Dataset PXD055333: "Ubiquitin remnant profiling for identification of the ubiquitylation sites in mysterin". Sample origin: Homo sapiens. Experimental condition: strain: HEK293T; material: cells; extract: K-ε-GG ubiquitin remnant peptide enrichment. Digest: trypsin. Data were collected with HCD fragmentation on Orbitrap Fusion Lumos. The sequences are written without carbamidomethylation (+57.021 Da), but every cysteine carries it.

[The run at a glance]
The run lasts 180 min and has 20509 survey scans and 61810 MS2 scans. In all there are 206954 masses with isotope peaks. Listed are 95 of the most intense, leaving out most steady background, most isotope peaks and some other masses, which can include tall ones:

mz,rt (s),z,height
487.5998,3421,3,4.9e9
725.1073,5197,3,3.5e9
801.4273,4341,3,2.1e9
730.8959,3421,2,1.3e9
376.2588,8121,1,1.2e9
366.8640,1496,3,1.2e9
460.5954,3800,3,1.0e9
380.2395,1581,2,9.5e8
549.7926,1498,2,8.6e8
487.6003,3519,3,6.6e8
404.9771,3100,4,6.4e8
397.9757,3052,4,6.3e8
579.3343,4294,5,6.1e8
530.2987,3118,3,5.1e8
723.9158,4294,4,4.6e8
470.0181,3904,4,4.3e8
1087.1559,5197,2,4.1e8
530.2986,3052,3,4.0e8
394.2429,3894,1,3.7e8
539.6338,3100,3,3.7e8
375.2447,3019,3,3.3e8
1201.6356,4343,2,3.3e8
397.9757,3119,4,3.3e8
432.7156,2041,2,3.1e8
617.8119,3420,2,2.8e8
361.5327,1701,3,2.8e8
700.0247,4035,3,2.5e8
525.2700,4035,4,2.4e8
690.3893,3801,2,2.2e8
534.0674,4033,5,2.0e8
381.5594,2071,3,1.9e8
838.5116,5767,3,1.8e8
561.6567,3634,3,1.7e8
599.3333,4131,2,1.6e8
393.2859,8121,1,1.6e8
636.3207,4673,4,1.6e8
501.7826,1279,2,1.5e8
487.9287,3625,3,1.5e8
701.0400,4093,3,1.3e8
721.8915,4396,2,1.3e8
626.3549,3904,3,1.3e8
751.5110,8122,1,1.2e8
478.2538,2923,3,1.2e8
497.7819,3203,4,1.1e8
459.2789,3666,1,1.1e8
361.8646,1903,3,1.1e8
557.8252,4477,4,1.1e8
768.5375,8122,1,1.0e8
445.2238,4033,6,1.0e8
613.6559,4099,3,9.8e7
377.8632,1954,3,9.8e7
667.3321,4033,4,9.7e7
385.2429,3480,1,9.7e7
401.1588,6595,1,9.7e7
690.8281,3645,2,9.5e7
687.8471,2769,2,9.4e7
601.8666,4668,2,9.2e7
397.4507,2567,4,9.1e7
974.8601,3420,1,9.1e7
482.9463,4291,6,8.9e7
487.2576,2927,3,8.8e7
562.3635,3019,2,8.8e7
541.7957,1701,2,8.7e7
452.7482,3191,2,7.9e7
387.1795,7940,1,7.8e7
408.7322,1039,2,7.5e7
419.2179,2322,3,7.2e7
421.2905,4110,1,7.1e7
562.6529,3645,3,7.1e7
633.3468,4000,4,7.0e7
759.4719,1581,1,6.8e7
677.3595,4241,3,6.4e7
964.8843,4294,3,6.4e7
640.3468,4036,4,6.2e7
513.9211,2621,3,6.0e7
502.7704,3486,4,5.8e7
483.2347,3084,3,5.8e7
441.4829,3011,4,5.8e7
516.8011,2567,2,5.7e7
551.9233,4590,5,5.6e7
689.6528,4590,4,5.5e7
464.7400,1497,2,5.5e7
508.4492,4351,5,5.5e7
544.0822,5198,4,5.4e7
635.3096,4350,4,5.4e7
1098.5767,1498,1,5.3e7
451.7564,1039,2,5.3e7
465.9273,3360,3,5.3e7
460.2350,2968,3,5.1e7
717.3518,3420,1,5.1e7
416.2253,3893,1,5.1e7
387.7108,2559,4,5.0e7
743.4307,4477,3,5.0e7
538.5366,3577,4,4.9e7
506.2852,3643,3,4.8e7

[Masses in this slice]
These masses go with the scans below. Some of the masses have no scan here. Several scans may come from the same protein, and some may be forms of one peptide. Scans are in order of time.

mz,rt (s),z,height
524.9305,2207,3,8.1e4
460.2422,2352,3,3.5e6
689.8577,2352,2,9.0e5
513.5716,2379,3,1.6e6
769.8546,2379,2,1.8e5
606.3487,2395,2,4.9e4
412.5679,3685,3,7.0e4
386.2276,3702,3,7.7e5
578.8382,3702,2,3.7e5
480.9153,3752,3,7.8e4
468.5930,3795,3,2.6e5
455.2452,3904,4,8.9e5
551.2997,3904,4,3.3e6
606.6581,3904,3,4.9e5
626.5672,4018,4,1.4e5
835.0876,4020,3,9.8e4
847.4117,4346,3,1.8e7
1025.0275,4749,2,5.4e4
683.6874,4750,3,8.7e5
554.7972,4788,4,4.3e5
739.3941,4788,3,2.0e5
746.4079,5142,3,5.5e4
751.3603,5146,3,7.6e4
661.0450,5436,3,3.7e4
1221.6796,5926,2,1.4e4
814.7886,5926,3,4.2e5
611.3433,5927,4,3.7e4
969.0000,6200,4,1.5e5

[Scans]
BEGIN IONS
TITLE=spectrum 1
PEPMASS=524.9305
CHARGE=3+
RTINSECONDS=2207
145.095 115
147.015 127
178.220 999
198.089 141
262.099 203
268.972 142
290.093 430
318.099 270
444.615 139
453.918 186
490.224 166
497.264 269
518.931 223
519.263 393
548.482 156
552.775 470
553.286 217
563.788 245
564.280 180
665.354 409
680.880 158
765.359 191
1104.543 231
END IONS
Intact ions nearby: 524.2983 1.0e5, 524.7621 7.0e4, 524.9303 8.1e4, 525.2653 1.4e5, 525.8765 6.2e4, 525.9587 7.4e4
Matched peaks: 490.22 [y4]; 518.93 [precursor-H2O³⁺]; 519.26 [precursor-NH3³⁺]; 552.78 [y8²⁺]; 665.35 [y10²⁺]; 765.36 [y6]; 1104.54 [y8]
Putative peptide: QDPKPK(+114.04)FQEGER [90%]

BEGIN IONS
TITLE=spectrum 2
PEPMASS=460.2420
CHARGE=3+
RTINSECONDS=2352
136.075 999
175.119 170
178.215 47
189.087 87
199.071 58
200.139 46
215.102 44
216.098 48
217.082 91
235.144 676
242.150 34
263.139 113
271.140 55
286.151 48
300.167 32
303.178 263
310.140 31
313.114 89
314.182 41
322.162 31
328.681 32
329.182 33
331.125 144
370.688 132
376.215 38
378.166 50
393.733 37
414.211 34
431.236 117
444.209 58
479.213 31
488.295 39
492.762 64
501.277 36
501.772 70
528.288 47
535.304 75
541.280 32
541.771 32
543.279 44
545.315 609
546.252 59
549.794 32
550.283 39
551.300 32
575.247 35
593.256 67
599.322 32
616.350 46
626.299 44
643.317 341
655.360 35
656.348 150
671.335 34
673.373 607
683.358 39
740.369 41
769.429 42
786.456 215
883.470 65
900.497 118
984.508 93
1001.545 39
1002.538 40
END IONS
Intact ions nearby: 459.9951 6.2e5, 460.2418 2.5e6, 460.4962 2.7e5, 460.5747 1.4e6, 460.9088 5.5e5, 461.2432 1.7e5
Matched peaks: 136.08 [Y immonium]; 175.12 [y1]; 189.09 [int DT-CO]; 199.07 [int DT-H2O]; 215.10 [int VD]; 216.10 [int TN]; 217.08 [int DT]; 235.14 [a2]; 242.15 [int LQ]; 263.14 [b2]; 286.15 [y2-NH3]; 303.18 [y2]; 313.11 [int DTN-H2O]; 328.68 [y4-NH3²⁺]; 329.18 [int TNL]; 331.13 [int DTN]; 378.17 [b3]; 393.73 [y5²⁺]; 444.21 [int DTNL]; 479.21 [b4]; 492.76 [y7-NH3²⁺]; 501.28 [y7²⁺]; 528.29 [y3-NH3]; 545.32 [y3]; 550.28 [y8-NH3²⁺]; 575.25 [b5-H2O]; 593.26 [b5]; 599.32 [y9-H2O²⁺]; 655.36 [y4-H2O]; 656.35 [y4-NH3]; 673.37 [y4]; 769.43 [y5-NH3]; 786.46 [y5]; 883.47 [y6-NH3]; 900.50 [y6]; 1001.55 [y7]
Putative peptide: YVDTNLQK(+114.04)QR [99%]

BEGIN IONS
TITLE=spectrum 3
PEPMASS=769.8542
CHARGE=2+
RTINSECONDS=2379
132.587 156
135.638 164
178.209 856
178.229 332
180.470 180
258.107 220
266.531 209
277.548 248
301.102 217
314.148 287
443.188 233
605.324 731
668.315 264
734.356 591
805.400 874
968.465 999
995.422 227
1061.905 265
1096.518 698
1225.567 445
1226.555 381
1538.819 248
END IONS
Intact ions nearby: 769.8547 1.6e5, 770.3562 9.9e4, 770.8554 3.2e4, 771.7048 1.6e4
Matched peaks: 258.11 [int QE]; 314.15 [b3]; 443.19 [b4]; 605.32 [y4]; 668.32 [y10-H2O²⁺]; 734.36 [y5]; 805.40 [y6]; 968.47 [y7]; 1096.52 [y8]; 1225.57 [y9]
Putative peptide: ANQEQYAEGK(+114.04)MR [99%]

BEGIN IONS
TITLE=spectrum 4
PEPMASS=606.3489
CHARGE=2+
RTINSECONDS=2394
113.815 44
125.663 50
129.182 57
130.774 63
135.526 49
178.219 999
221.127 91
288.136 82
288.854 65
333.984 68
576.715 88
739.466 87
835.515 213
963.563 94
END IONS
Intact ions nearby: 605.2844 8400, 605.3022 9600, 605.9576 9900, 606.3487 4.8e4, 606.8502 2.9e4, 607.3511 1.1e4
Matched peaks: 221.13 [a2]; 288.14 [b3-H2O]; 835.52 [y6]; 963.56 [y8]
Putative peptide: FTGAPLK(+114.04)VHK [55%]; anything else [45%]

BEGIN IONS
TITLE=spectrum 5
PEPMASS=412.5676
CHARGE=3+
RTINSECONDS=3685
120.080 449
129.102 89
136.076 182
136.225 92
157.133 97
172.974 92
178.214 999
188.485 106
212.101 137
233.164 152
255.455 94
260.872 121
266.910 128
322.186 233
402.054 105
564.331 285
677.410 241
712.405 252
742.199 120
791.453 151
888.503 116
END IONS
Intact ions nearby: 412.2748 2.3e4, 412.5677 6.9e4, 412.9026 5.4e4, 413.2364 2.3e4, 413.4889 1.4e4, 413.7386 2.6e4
Matched peaks: 120.08 [F immonium]; 233.16 [a2]; 322.19 [y2]; 564.33 [y3]; 677.41 [y4]; 791.45 [y5]; 888.50 [y6]
Putative peptide: LFSPNIK(+114.04)FR [99%]

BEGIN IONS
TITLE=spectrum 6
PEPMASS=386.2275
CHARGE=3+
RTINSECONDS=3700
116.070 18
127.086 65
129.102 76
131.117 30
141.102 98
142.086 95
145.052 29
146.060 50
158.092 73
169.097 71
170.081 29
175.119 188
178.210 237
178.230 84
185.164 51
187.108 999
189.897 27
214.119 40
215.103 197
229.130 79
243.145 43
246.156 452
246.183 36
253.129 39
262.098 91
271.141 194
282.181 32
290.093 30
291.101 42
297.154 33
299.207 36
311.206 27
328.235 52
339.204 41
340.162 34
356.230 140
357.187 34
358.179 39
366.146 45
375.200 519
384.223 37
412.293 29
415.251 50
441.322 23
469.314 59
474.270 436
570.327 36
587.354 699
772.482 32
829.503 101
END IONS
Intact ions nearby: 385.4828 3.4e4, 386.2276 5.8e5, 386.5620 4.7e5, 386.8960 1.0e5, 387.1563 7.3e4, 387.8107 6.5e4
Matched peaks: 158.09 [y1-NH3]; 175.12 [y1]; 187.11 [a2]; 215.10 [b2]; 229.13 [y2-NH3]; 246.16 [y2]; 328.24 [int LK(+114.04)-CO]; 356.23 [int LK(+114.04)]; 357.19 [y3-H2O]; 358.18 [y3-NH3]; 375.20 [y3]; 415.25 [y6²⁺]; 469.31 [int LK(+114.04)L]; 474.27 [y4]; 570.33 [b4]; 587.35 [y5]
Putative peptide: DVLK(+114.04)LVEAR [99%]

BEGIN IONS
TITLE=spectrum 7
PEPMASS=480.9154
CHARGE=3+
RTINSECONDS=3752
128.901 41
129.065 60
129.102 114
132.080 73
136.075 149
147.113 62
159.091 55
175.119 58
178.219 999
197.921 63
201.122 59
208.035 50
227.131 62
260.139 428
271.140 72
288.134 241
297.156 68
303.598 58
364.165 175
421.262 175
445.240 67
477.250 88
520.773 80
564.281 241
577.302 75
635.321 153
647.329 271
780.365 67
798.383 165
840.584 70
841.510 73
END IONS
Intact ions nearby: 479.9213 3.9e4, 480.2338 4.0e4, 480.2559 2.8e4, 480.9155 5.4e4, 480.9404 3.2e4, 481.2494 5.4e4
Matched peaks: 129.10 [y1-H2O]; 136.08 [Y immonium]; 147.11 [y1]; 159.09 [W immonium]; 201.12 [int SL]; 260.14 [a2]; 288.13 [b2]; 364.17 [y3]; 477.25 [y4]; 564.28 [y5]; 577.30 [y9²⁺]; 635.32 [y6]; 780.37 [y7-H2O]; 798.38 [y7]
Putative peptide: TWLK(+114.04)YASLCGK [99%]

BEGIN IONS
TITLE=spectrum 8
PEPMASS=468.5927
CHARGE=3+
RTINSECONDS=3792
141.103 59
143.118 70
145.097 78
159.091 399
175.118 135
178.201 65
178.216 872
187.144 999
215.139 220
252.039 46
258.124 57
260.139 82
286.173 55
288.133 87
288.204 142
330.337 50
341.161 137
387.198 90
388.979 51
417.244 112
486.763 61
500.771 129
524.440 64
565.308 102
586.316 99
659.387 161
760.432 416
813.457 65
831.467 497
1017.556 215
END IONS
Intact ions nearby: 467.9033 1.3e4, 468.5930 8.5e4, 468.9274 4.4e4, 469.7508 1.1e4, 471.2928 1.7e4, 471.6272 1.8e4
Matched peaks: 159.09 [W immonium]; 175.12 [y1]; 187.14 [a2]; 215.14 [b2]; 258.12 [int WA]; 260.14 [int TW-CO]; 286.17 [b3]; 288.13 [int TW]; 288.20 [y2]; 417.24 [y3]; 500.77 [y7-NH3²⁺]; 586.32 [y9-H2O²⁺]; 659.39 [y4]; 760.43 [y5]; 813.46 [y6-H2O]; 831.47 [y6]; 1017.56 [y7]
Putative peptide: TLATWATK(+114.04)ELR [99%]

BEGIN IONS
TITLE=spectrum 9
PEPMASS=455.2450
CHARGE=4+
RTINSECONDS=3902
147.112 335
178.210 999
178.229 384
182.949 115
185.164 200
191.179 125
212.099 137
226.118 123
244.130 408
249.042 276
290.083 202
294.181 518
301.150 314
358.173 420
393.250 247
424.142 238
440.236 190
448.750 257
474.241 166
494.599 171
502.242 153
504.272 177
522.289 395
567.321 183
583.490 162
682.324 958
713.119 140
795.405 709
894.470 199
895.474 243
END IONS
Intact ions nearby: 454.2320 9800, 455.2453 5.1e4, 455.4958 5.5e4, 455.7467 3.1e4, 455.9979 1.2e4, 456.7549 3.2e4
Matched peaks: 147.11 [y1]; 294.18 [y2]; 358.17 [b2]; 393.25 [y3]; 522.29 [y4]; 567.32 [int PNK(+114.04)L]; 682.32 [y5]; 795.41 [y6]; 894.47 [y7]
Putative peptide: K(+114.04)DPNK(+114.04)LVLCEVFK [90%]

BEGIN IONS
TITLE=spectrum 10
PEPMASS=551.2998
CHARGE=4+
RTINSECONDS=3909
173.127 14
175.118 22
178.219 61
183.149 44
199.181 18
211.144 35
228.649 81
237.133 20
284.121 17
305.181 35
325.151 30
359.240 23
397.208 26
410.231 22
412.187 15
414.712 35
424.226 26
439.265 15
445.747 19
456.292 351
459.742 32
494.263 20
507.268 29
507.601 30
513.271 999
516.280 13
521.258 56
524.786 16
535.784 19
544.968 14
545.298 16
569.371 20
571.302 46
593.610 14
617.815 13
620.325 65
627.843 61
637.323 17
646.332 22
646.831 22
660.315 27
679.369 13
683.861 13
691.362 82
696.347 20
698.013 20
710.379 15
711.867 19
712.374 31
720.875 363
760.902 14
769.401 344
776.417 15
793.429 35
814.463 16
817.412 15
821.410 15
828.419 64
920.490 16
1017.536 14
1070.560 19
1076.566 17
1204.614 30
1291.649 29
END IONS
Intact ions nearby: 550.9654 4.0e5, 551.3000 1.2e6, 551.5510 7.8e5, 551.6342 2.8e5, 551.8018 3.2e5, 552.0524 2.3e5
Matched peaks: 175.12 [y1]; 228.65 [y4²⁺]; 237.13 [b2]; 359.24 [y3]; 439.27 [y4-NH3]; 445.75 [b7²⁺]; 456.29 [y4]; 569.37 [y5]; 637.32 [b10-H2O²⁺]; 646.33 [b10²⁺]; 646.83 [b10²⁺+i]; 776.42 [b6-NH3]; 793.43 [b6]; 814.46 [y8]; 817.41 [b14²⁺]; 1076.57 [b8]; 1204.61 [b9]; 1291.65 [b10]
Putative peptide: VHK(+114.04)ISNPWQSPSGTLPALR [99%]

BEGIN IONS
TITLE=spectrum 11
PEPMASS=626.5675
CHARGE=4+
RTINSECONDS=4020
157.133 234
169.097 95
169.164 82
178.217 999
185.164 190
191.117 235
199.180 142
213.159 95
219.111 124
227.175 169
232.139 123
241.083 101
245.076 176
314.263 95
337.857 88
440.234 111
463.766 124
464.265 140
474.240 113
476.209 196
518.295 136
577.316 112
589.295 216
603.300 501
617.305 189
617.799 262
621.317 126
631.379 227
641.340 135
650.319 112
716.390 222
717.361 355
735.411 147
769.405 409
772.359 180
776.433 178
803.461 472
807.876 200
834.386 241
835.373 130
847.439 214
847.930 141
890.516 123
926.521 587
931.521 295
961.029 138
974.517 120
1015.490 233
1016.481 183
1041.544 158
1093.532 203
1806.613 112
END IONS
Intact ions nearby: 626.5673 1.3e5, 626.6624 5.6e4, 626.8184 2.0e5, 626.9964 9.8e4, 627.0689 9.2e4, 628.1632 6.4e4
Matched peaks: 185.16 [a2]; 213.16 [b2]; 440.23 [y3]; 463.77 [y7²⁺]; 464.27 [y7²⁺+i]; 518.30 [int LIYQ]; 603.30 [y4]; 650.32 [y10²⁺]; 716.39 [y5]; 772.36 [y12²⁺]; 776.43 [b6]; 807.88 [y13²⁺]; 926.52 [y7]; 1016.48 [y17-NH3²⁺]; 1041.54 [y8]
Putative peptide: IVK(+114.04)GYTLADEEEDPLIYQHR [99%]

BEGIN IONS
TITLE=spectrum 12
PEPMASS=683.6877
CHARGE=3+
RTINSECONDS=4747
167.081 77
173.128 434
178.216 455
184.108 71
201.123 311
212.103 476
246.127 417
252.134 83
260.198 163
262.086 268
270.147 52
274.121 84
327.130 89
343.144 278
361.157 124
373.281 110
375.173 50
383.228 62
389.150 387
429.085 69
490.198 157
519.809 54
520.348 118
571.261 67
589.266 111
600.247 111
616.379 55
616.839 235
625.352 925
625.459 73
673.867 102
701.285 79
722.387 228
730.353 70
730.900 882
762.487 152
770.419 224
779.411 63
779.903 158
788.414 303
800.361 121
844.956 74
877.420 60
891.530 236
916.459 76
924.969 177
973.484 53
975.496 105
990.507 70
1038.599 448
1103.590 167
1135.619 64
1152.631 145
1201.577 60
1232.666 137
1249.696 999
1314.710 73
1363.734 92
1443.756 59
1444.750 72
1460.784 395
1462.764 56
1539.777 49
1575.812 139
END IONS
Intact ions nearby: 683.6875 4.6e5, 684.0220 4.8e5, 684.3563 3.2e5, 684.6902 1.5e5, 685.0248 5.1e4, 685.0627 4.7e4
Matched peaks: 173.13 [a2]; 184.11 [int PN-CO]; 201.12 [b2]; 212.10 [int PN]; 246.13 [int CI-CO]; 260.20 [y2]; 262.09 [int TC]; 274.12 [int CI]; 327.13 [int DPN]; 343.14 [b3-H2O]; 361.16 [b3]; 373.28 [y3]; 375.17 [int TCI]; 389.15 [int CID]; 490.20 [int TCID]; 519.81 [y7²⁺]; 520.35 [y4]; 571.26 [b5-H2O]; 589.27 [b5]; 616.38 [int K(+114.04)FLI]; 616.84 [y9-NH3²⁺]; 625.35 [y9²⁺]; 722.39 [y11-NH3²⁺]; 730.35 [int PNFEK(+114.04)]; 730.90 [y11²⁺]; 762.49 [y5]; 779.41 [y12-H2O²⁺]; 779.90 [y12-NH3²⁺]; 788.41 [y12²⁺]; 800.36 [b7]; 844.96 [y13²⁺]; 877.42 [int PNFEK(+114.04)F]; 891.53 [y6]; 916.46 [y14-NH3²⁺]; 924.97 [y14²⁺]; 975.50 [y15²⁺]; 1038.60 [y7]; 1135.62 [y8-NH3]; 1152.63 [y8]; 1232.67 [y9-NH3]; 1249.70 [y9]; 1363.73 [y10]; 1443.76 [y11-NH3]; 1444.75 [y11-NH3+i]; 1460.78 [y11]; 1575.81 [y12]
Putative peptide: VTCIDPNPNFEK(+114.04)FLIK [99%]

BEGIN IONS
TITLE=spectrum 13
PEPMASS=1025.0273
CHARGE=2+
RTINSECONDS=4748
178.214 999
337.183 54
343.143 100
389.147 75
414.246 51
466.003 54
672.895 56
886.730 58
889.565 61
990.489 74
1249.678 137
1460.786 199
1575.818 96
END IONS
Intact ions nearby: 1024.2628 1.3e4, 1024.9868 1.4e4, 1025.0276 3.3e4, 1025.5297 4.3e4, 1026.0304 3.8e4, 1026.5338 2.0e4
The same neutral mass as scan 12, at another charge and at about the same time. Recurring here: that scan's y9, y11 and y12.
Matched peaks: 343.14 [b3-H2O]; 389.15 [int CID]; 1249.68 [y9]; 1460.79 [y11]; 1575.82 [y12]
Putative peptide: VTCIDPNPNFEK(+114.04)FLIK [60%]; anything else [40%]

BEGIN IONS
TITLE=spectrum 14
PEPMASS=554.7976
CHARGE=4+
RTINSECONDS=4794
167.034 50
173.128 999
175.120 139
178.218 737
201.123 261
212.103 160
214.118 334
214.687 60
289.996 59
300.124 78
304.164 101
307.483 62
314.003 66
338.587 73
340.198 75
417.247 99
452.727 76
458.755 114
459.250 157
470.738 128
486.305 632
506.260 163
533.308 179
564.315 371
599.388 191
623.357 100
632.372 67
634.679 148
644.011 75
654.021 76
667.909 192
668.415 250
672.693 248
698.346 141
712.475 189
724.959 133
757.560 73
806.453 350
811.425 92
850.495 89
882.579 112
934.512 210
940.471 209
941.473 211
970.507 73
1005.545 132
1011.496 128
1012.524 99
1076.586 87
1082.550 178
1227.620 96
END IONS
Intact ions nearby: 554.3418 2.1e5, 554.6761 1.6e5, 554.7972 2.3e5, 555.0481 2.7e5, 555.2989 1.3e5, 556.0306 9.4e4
Matched peaks: 173.13 [a2]; 175.12 [y1]; 201.12 [b2]; 304.16 [y2]; 417.25 [y3]; 458.76 [y6-H2O²⁺]; 459.25 [y6-NH3²⁺]; 564.32 [y4]; 672.69 [y16³⁺]; 806.45 [y5]; 934.51 [y6]; 1005.55 [y7]; 1012.52 [b17-H2O²⁺]; 1076.59 [y8]
Putative peptide: TVSPDRLELEAAQK(+114.04)FLER [99%]

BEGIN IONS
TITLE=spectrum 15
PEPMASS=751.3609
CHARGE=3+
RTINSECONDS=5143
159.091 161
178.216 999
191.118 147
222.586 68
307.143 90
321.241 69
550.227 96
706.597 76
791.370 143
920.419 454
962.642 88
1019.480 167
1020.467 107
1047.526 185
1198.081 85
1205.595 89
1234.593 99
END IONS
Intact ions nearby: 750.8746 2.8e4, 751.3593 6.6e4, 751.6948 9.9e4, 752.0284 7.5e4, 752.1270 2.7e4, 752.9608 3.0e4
Matched peaks: 159.09 [W immonium]; 191.12 [a2]; 307.14 [y2]; 550.23 [y4]; 791.37 [y6]; 920.42 [y7]; 1019.48 [y8]
Putative peptide: AFTK(+114.04)ELDQWVEQLNECK [90%]

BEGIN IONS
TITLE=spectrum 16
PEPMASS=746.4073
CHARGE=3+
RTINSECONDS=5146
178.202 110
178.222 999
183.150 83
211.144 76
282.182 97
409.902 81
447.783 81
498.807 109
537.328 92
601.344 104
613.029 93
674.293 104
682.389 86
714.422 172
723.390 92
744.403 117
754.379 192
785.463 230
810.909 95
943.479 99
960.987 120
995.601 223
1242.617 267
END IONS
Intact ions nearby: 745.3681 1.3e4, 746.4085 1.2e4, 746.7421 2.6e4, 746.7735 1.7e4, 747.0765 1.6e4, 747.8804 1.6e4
Matched peaks: 282.18 [int PLA]; 601.34 [y4]; 674.29 [b5]; 714.42 [y5]; 785.46 [y6]; 943.48 [b8]; 995.60 [y8]; 1242.62 [b11]
Putative peptide: (-17.03)-QVYYHVLGLGEPLALK(+114.04)SPR [90%]

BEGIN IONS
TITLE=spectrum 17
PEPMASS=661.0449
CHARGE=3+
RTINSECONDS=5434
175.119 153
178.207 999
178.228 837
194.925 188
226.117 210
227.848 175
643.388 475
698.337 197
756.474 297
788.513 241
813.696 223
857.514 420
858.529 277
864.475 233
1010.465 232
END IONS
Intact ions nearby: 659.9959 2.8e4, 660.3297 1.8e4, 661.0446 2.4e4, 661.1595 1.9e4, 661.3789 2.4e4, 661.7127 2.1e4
Matched peaks: 175.12 [y1]; 643.39 [y6]; 698.34 [b7]; 756.47 [y7]; 857.51 [y8]
Putative peptide: TPQGLSNLAK(+114.04)TIGQVLAR [90%]

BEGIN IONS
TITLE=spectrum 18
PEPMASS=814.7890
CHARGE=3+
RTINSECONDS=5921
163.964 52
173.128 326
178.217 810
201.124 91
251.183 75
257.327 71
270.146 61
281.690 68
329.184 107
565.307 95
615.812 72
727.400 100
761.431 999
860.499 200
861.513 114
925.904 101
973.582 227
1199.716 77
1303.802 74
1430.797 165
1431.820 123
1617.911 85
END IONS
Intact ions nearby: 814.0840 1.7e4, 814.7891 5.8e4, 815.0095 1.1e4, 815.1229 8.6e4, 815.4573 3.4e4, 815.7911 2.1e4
Matched peaks: 173.13 [a2]; 201.12 [b2]; 329.18 [b3]; 565.31 [y5]; 727.40 [b7]; 761.43 [y7]; 860.50 [y8]; 973.58 [y9]; 1430.80 [y13]
Putative peptide: SIQLDGLVWGASK(+114.04)LVPVGYGIR [90%]

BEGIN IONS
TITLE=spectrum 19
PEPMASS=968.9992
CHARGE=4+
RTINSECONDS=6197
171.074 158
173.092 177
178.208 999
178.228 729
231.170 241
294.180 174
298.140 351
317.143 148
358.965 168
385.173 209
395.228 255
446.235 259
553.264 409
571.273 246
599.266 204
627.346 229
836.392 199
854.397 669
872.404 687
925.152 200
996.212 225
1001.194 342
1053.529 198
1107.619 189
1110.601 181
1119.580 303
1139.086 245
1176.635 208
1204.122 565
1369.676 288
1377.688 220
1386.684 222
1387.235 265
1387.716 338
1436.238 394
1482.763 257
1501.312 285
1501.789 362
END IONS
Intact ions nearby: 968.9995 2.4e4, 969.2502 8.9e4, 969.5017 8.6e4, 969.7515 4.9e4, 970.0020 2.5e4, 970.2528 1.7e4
Matched peaks: 173.09 [b2]; 231.17 [y2]; 294.18 [int VPP]; 298.14 [int AEP]; 385.17 [int PAES]; 395.23 [int PPVT]; 571.27 [a6]; 599.27 [b6]; 627.35 [y6]; 854.40 [b9-H2O]; 872.40 [b9]; 1001.19 [y27³⁺]; 1204.12 [y21²⁺]; 1369.68 [y12]; 1482.76 [y13]; 1501.31 [y27²⁺]
Putative peptide: TAEPAESSVPPVTSIGIDNLGLK(+114.04)LEENLQETHSAVL [60%]; anything else [40%]

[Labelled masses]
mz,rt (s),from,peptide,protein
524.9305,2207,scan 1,QDPKPK(+114.04)FQEGER,MORF4L1
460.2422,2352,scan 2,YVDTNLQK(+114.04)QR,MORF4L1
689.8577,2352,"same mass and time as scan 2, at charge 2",YVDTNLQK(+114.04)QR,MORF4L1
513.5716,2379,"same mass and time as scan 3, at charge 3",ANQEQYAEGK(+114.04)MR,MORF4L1
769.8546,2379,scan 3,ANQEQYAEGK(+114.04)MR,MORF4L1
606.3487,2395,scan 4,FTGAPLK(+114.04)VHK (uncertain),"MTX1, if the peptide is right"
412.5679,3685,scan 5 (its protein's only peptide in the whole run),LFSPNIK(+114.04)FR,MON2 (rests on one peptide)
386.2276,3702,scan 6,DVLK(+114.04)LVEAR,KPNB1
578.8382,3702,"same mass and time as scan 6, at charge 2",DVLK(+114.04)LVEAR,KPNB1
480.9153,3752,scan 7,TWLK(+114.04)YASLCGK,MTOR
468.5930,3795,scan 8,TLATWATK(+114.04)ELR,KPNB1
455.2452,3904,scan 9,K(+114.04)DPNK(+114.04)LVLCEVFK,GLUL
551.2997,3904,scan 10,VHK(+114.04)ISNPWQSPSGTLPALR,MTX1
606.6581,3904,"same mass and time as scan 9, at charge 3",K(+114.04)DPNK(+114.04)LVLCEVFK,GLUL
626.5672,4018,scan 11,IVK(+114.04)GYTLADEEEDPLIYQHR,MTOR
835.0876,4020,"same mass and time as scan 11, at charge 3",IVK(+114.04)GYTLADEEEDPLIYQHR,MTOR
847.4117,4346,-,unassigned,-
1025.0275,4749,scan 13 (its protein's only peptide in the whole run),VTCIDPNPNFEK(+114.04)FLIK (uncertain),"TMT1A, if the peptide is right (rests on one peptide)"
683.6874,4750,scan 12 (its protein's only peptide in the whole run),VTCIDPNPNFEK(+114.04)FLIK,TMT1A (rests on one peptide)
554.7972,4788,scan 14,TVSPDRLELEAAQK(+114.04)FLER,KPNB1
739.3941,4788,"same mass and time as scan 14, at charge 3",TVSPDRLELEAAQK(+114.04)FLER,KPNB1
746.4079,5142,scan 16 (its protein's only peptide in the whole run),(-17.03)-QVYYHVLGLGEPLALK(+114.04)SPR,NRM (rests on one peptide)
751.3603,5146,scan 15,AFTK(+114.04)ELDQWVEQLNECK,PPP2CB
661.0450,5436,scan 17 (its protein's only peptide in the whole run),TPQGLSNLAK(+114.04)TIGQVLAR,TP53RK (rests on one peptide)
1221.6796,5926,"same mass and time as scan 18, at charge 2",SIQLDGLVWGASK(+114.04)LVPVGYGIR,EEF1D
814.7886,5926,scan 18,SIQLDGLVWGASK(+114.04)LVPVGYGIR,EEF1D
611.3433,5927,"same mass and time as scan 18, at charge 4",SIQLDGLVWGASK(+114.04)LVPVGYGIR,EEF1D
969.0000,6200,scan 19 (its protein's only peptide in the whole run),TAEPAESSVPPVTSIGIDNLGLK(+114.04)LEENLQETHSAVL (uncertain),"SLC35F2, if the peptide is right (rests on one peptide)"

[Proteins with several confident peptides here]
- Scans 1, 2 and 3: 3 peptides of Mortality factor 4-like protein 1 (MORF4L1, Q9UBU8). These scans cover residues 5-16, 104-113 and 118-129 of its 362 residues.
- Scans 6, 8 and 14: 3 peptides of Importin subunit beta-1 (KPNB1, Q14974). These scans cover residues 10-27, 832-840 and 860-870 of its 876 residues.
- Scans 7 and 11: 2 peptides of Serine/threonine-protein kinase mTOR (MTOR, P42345). These scans cover residues 1216-1235 and 1652-1662 of its 2549 residues.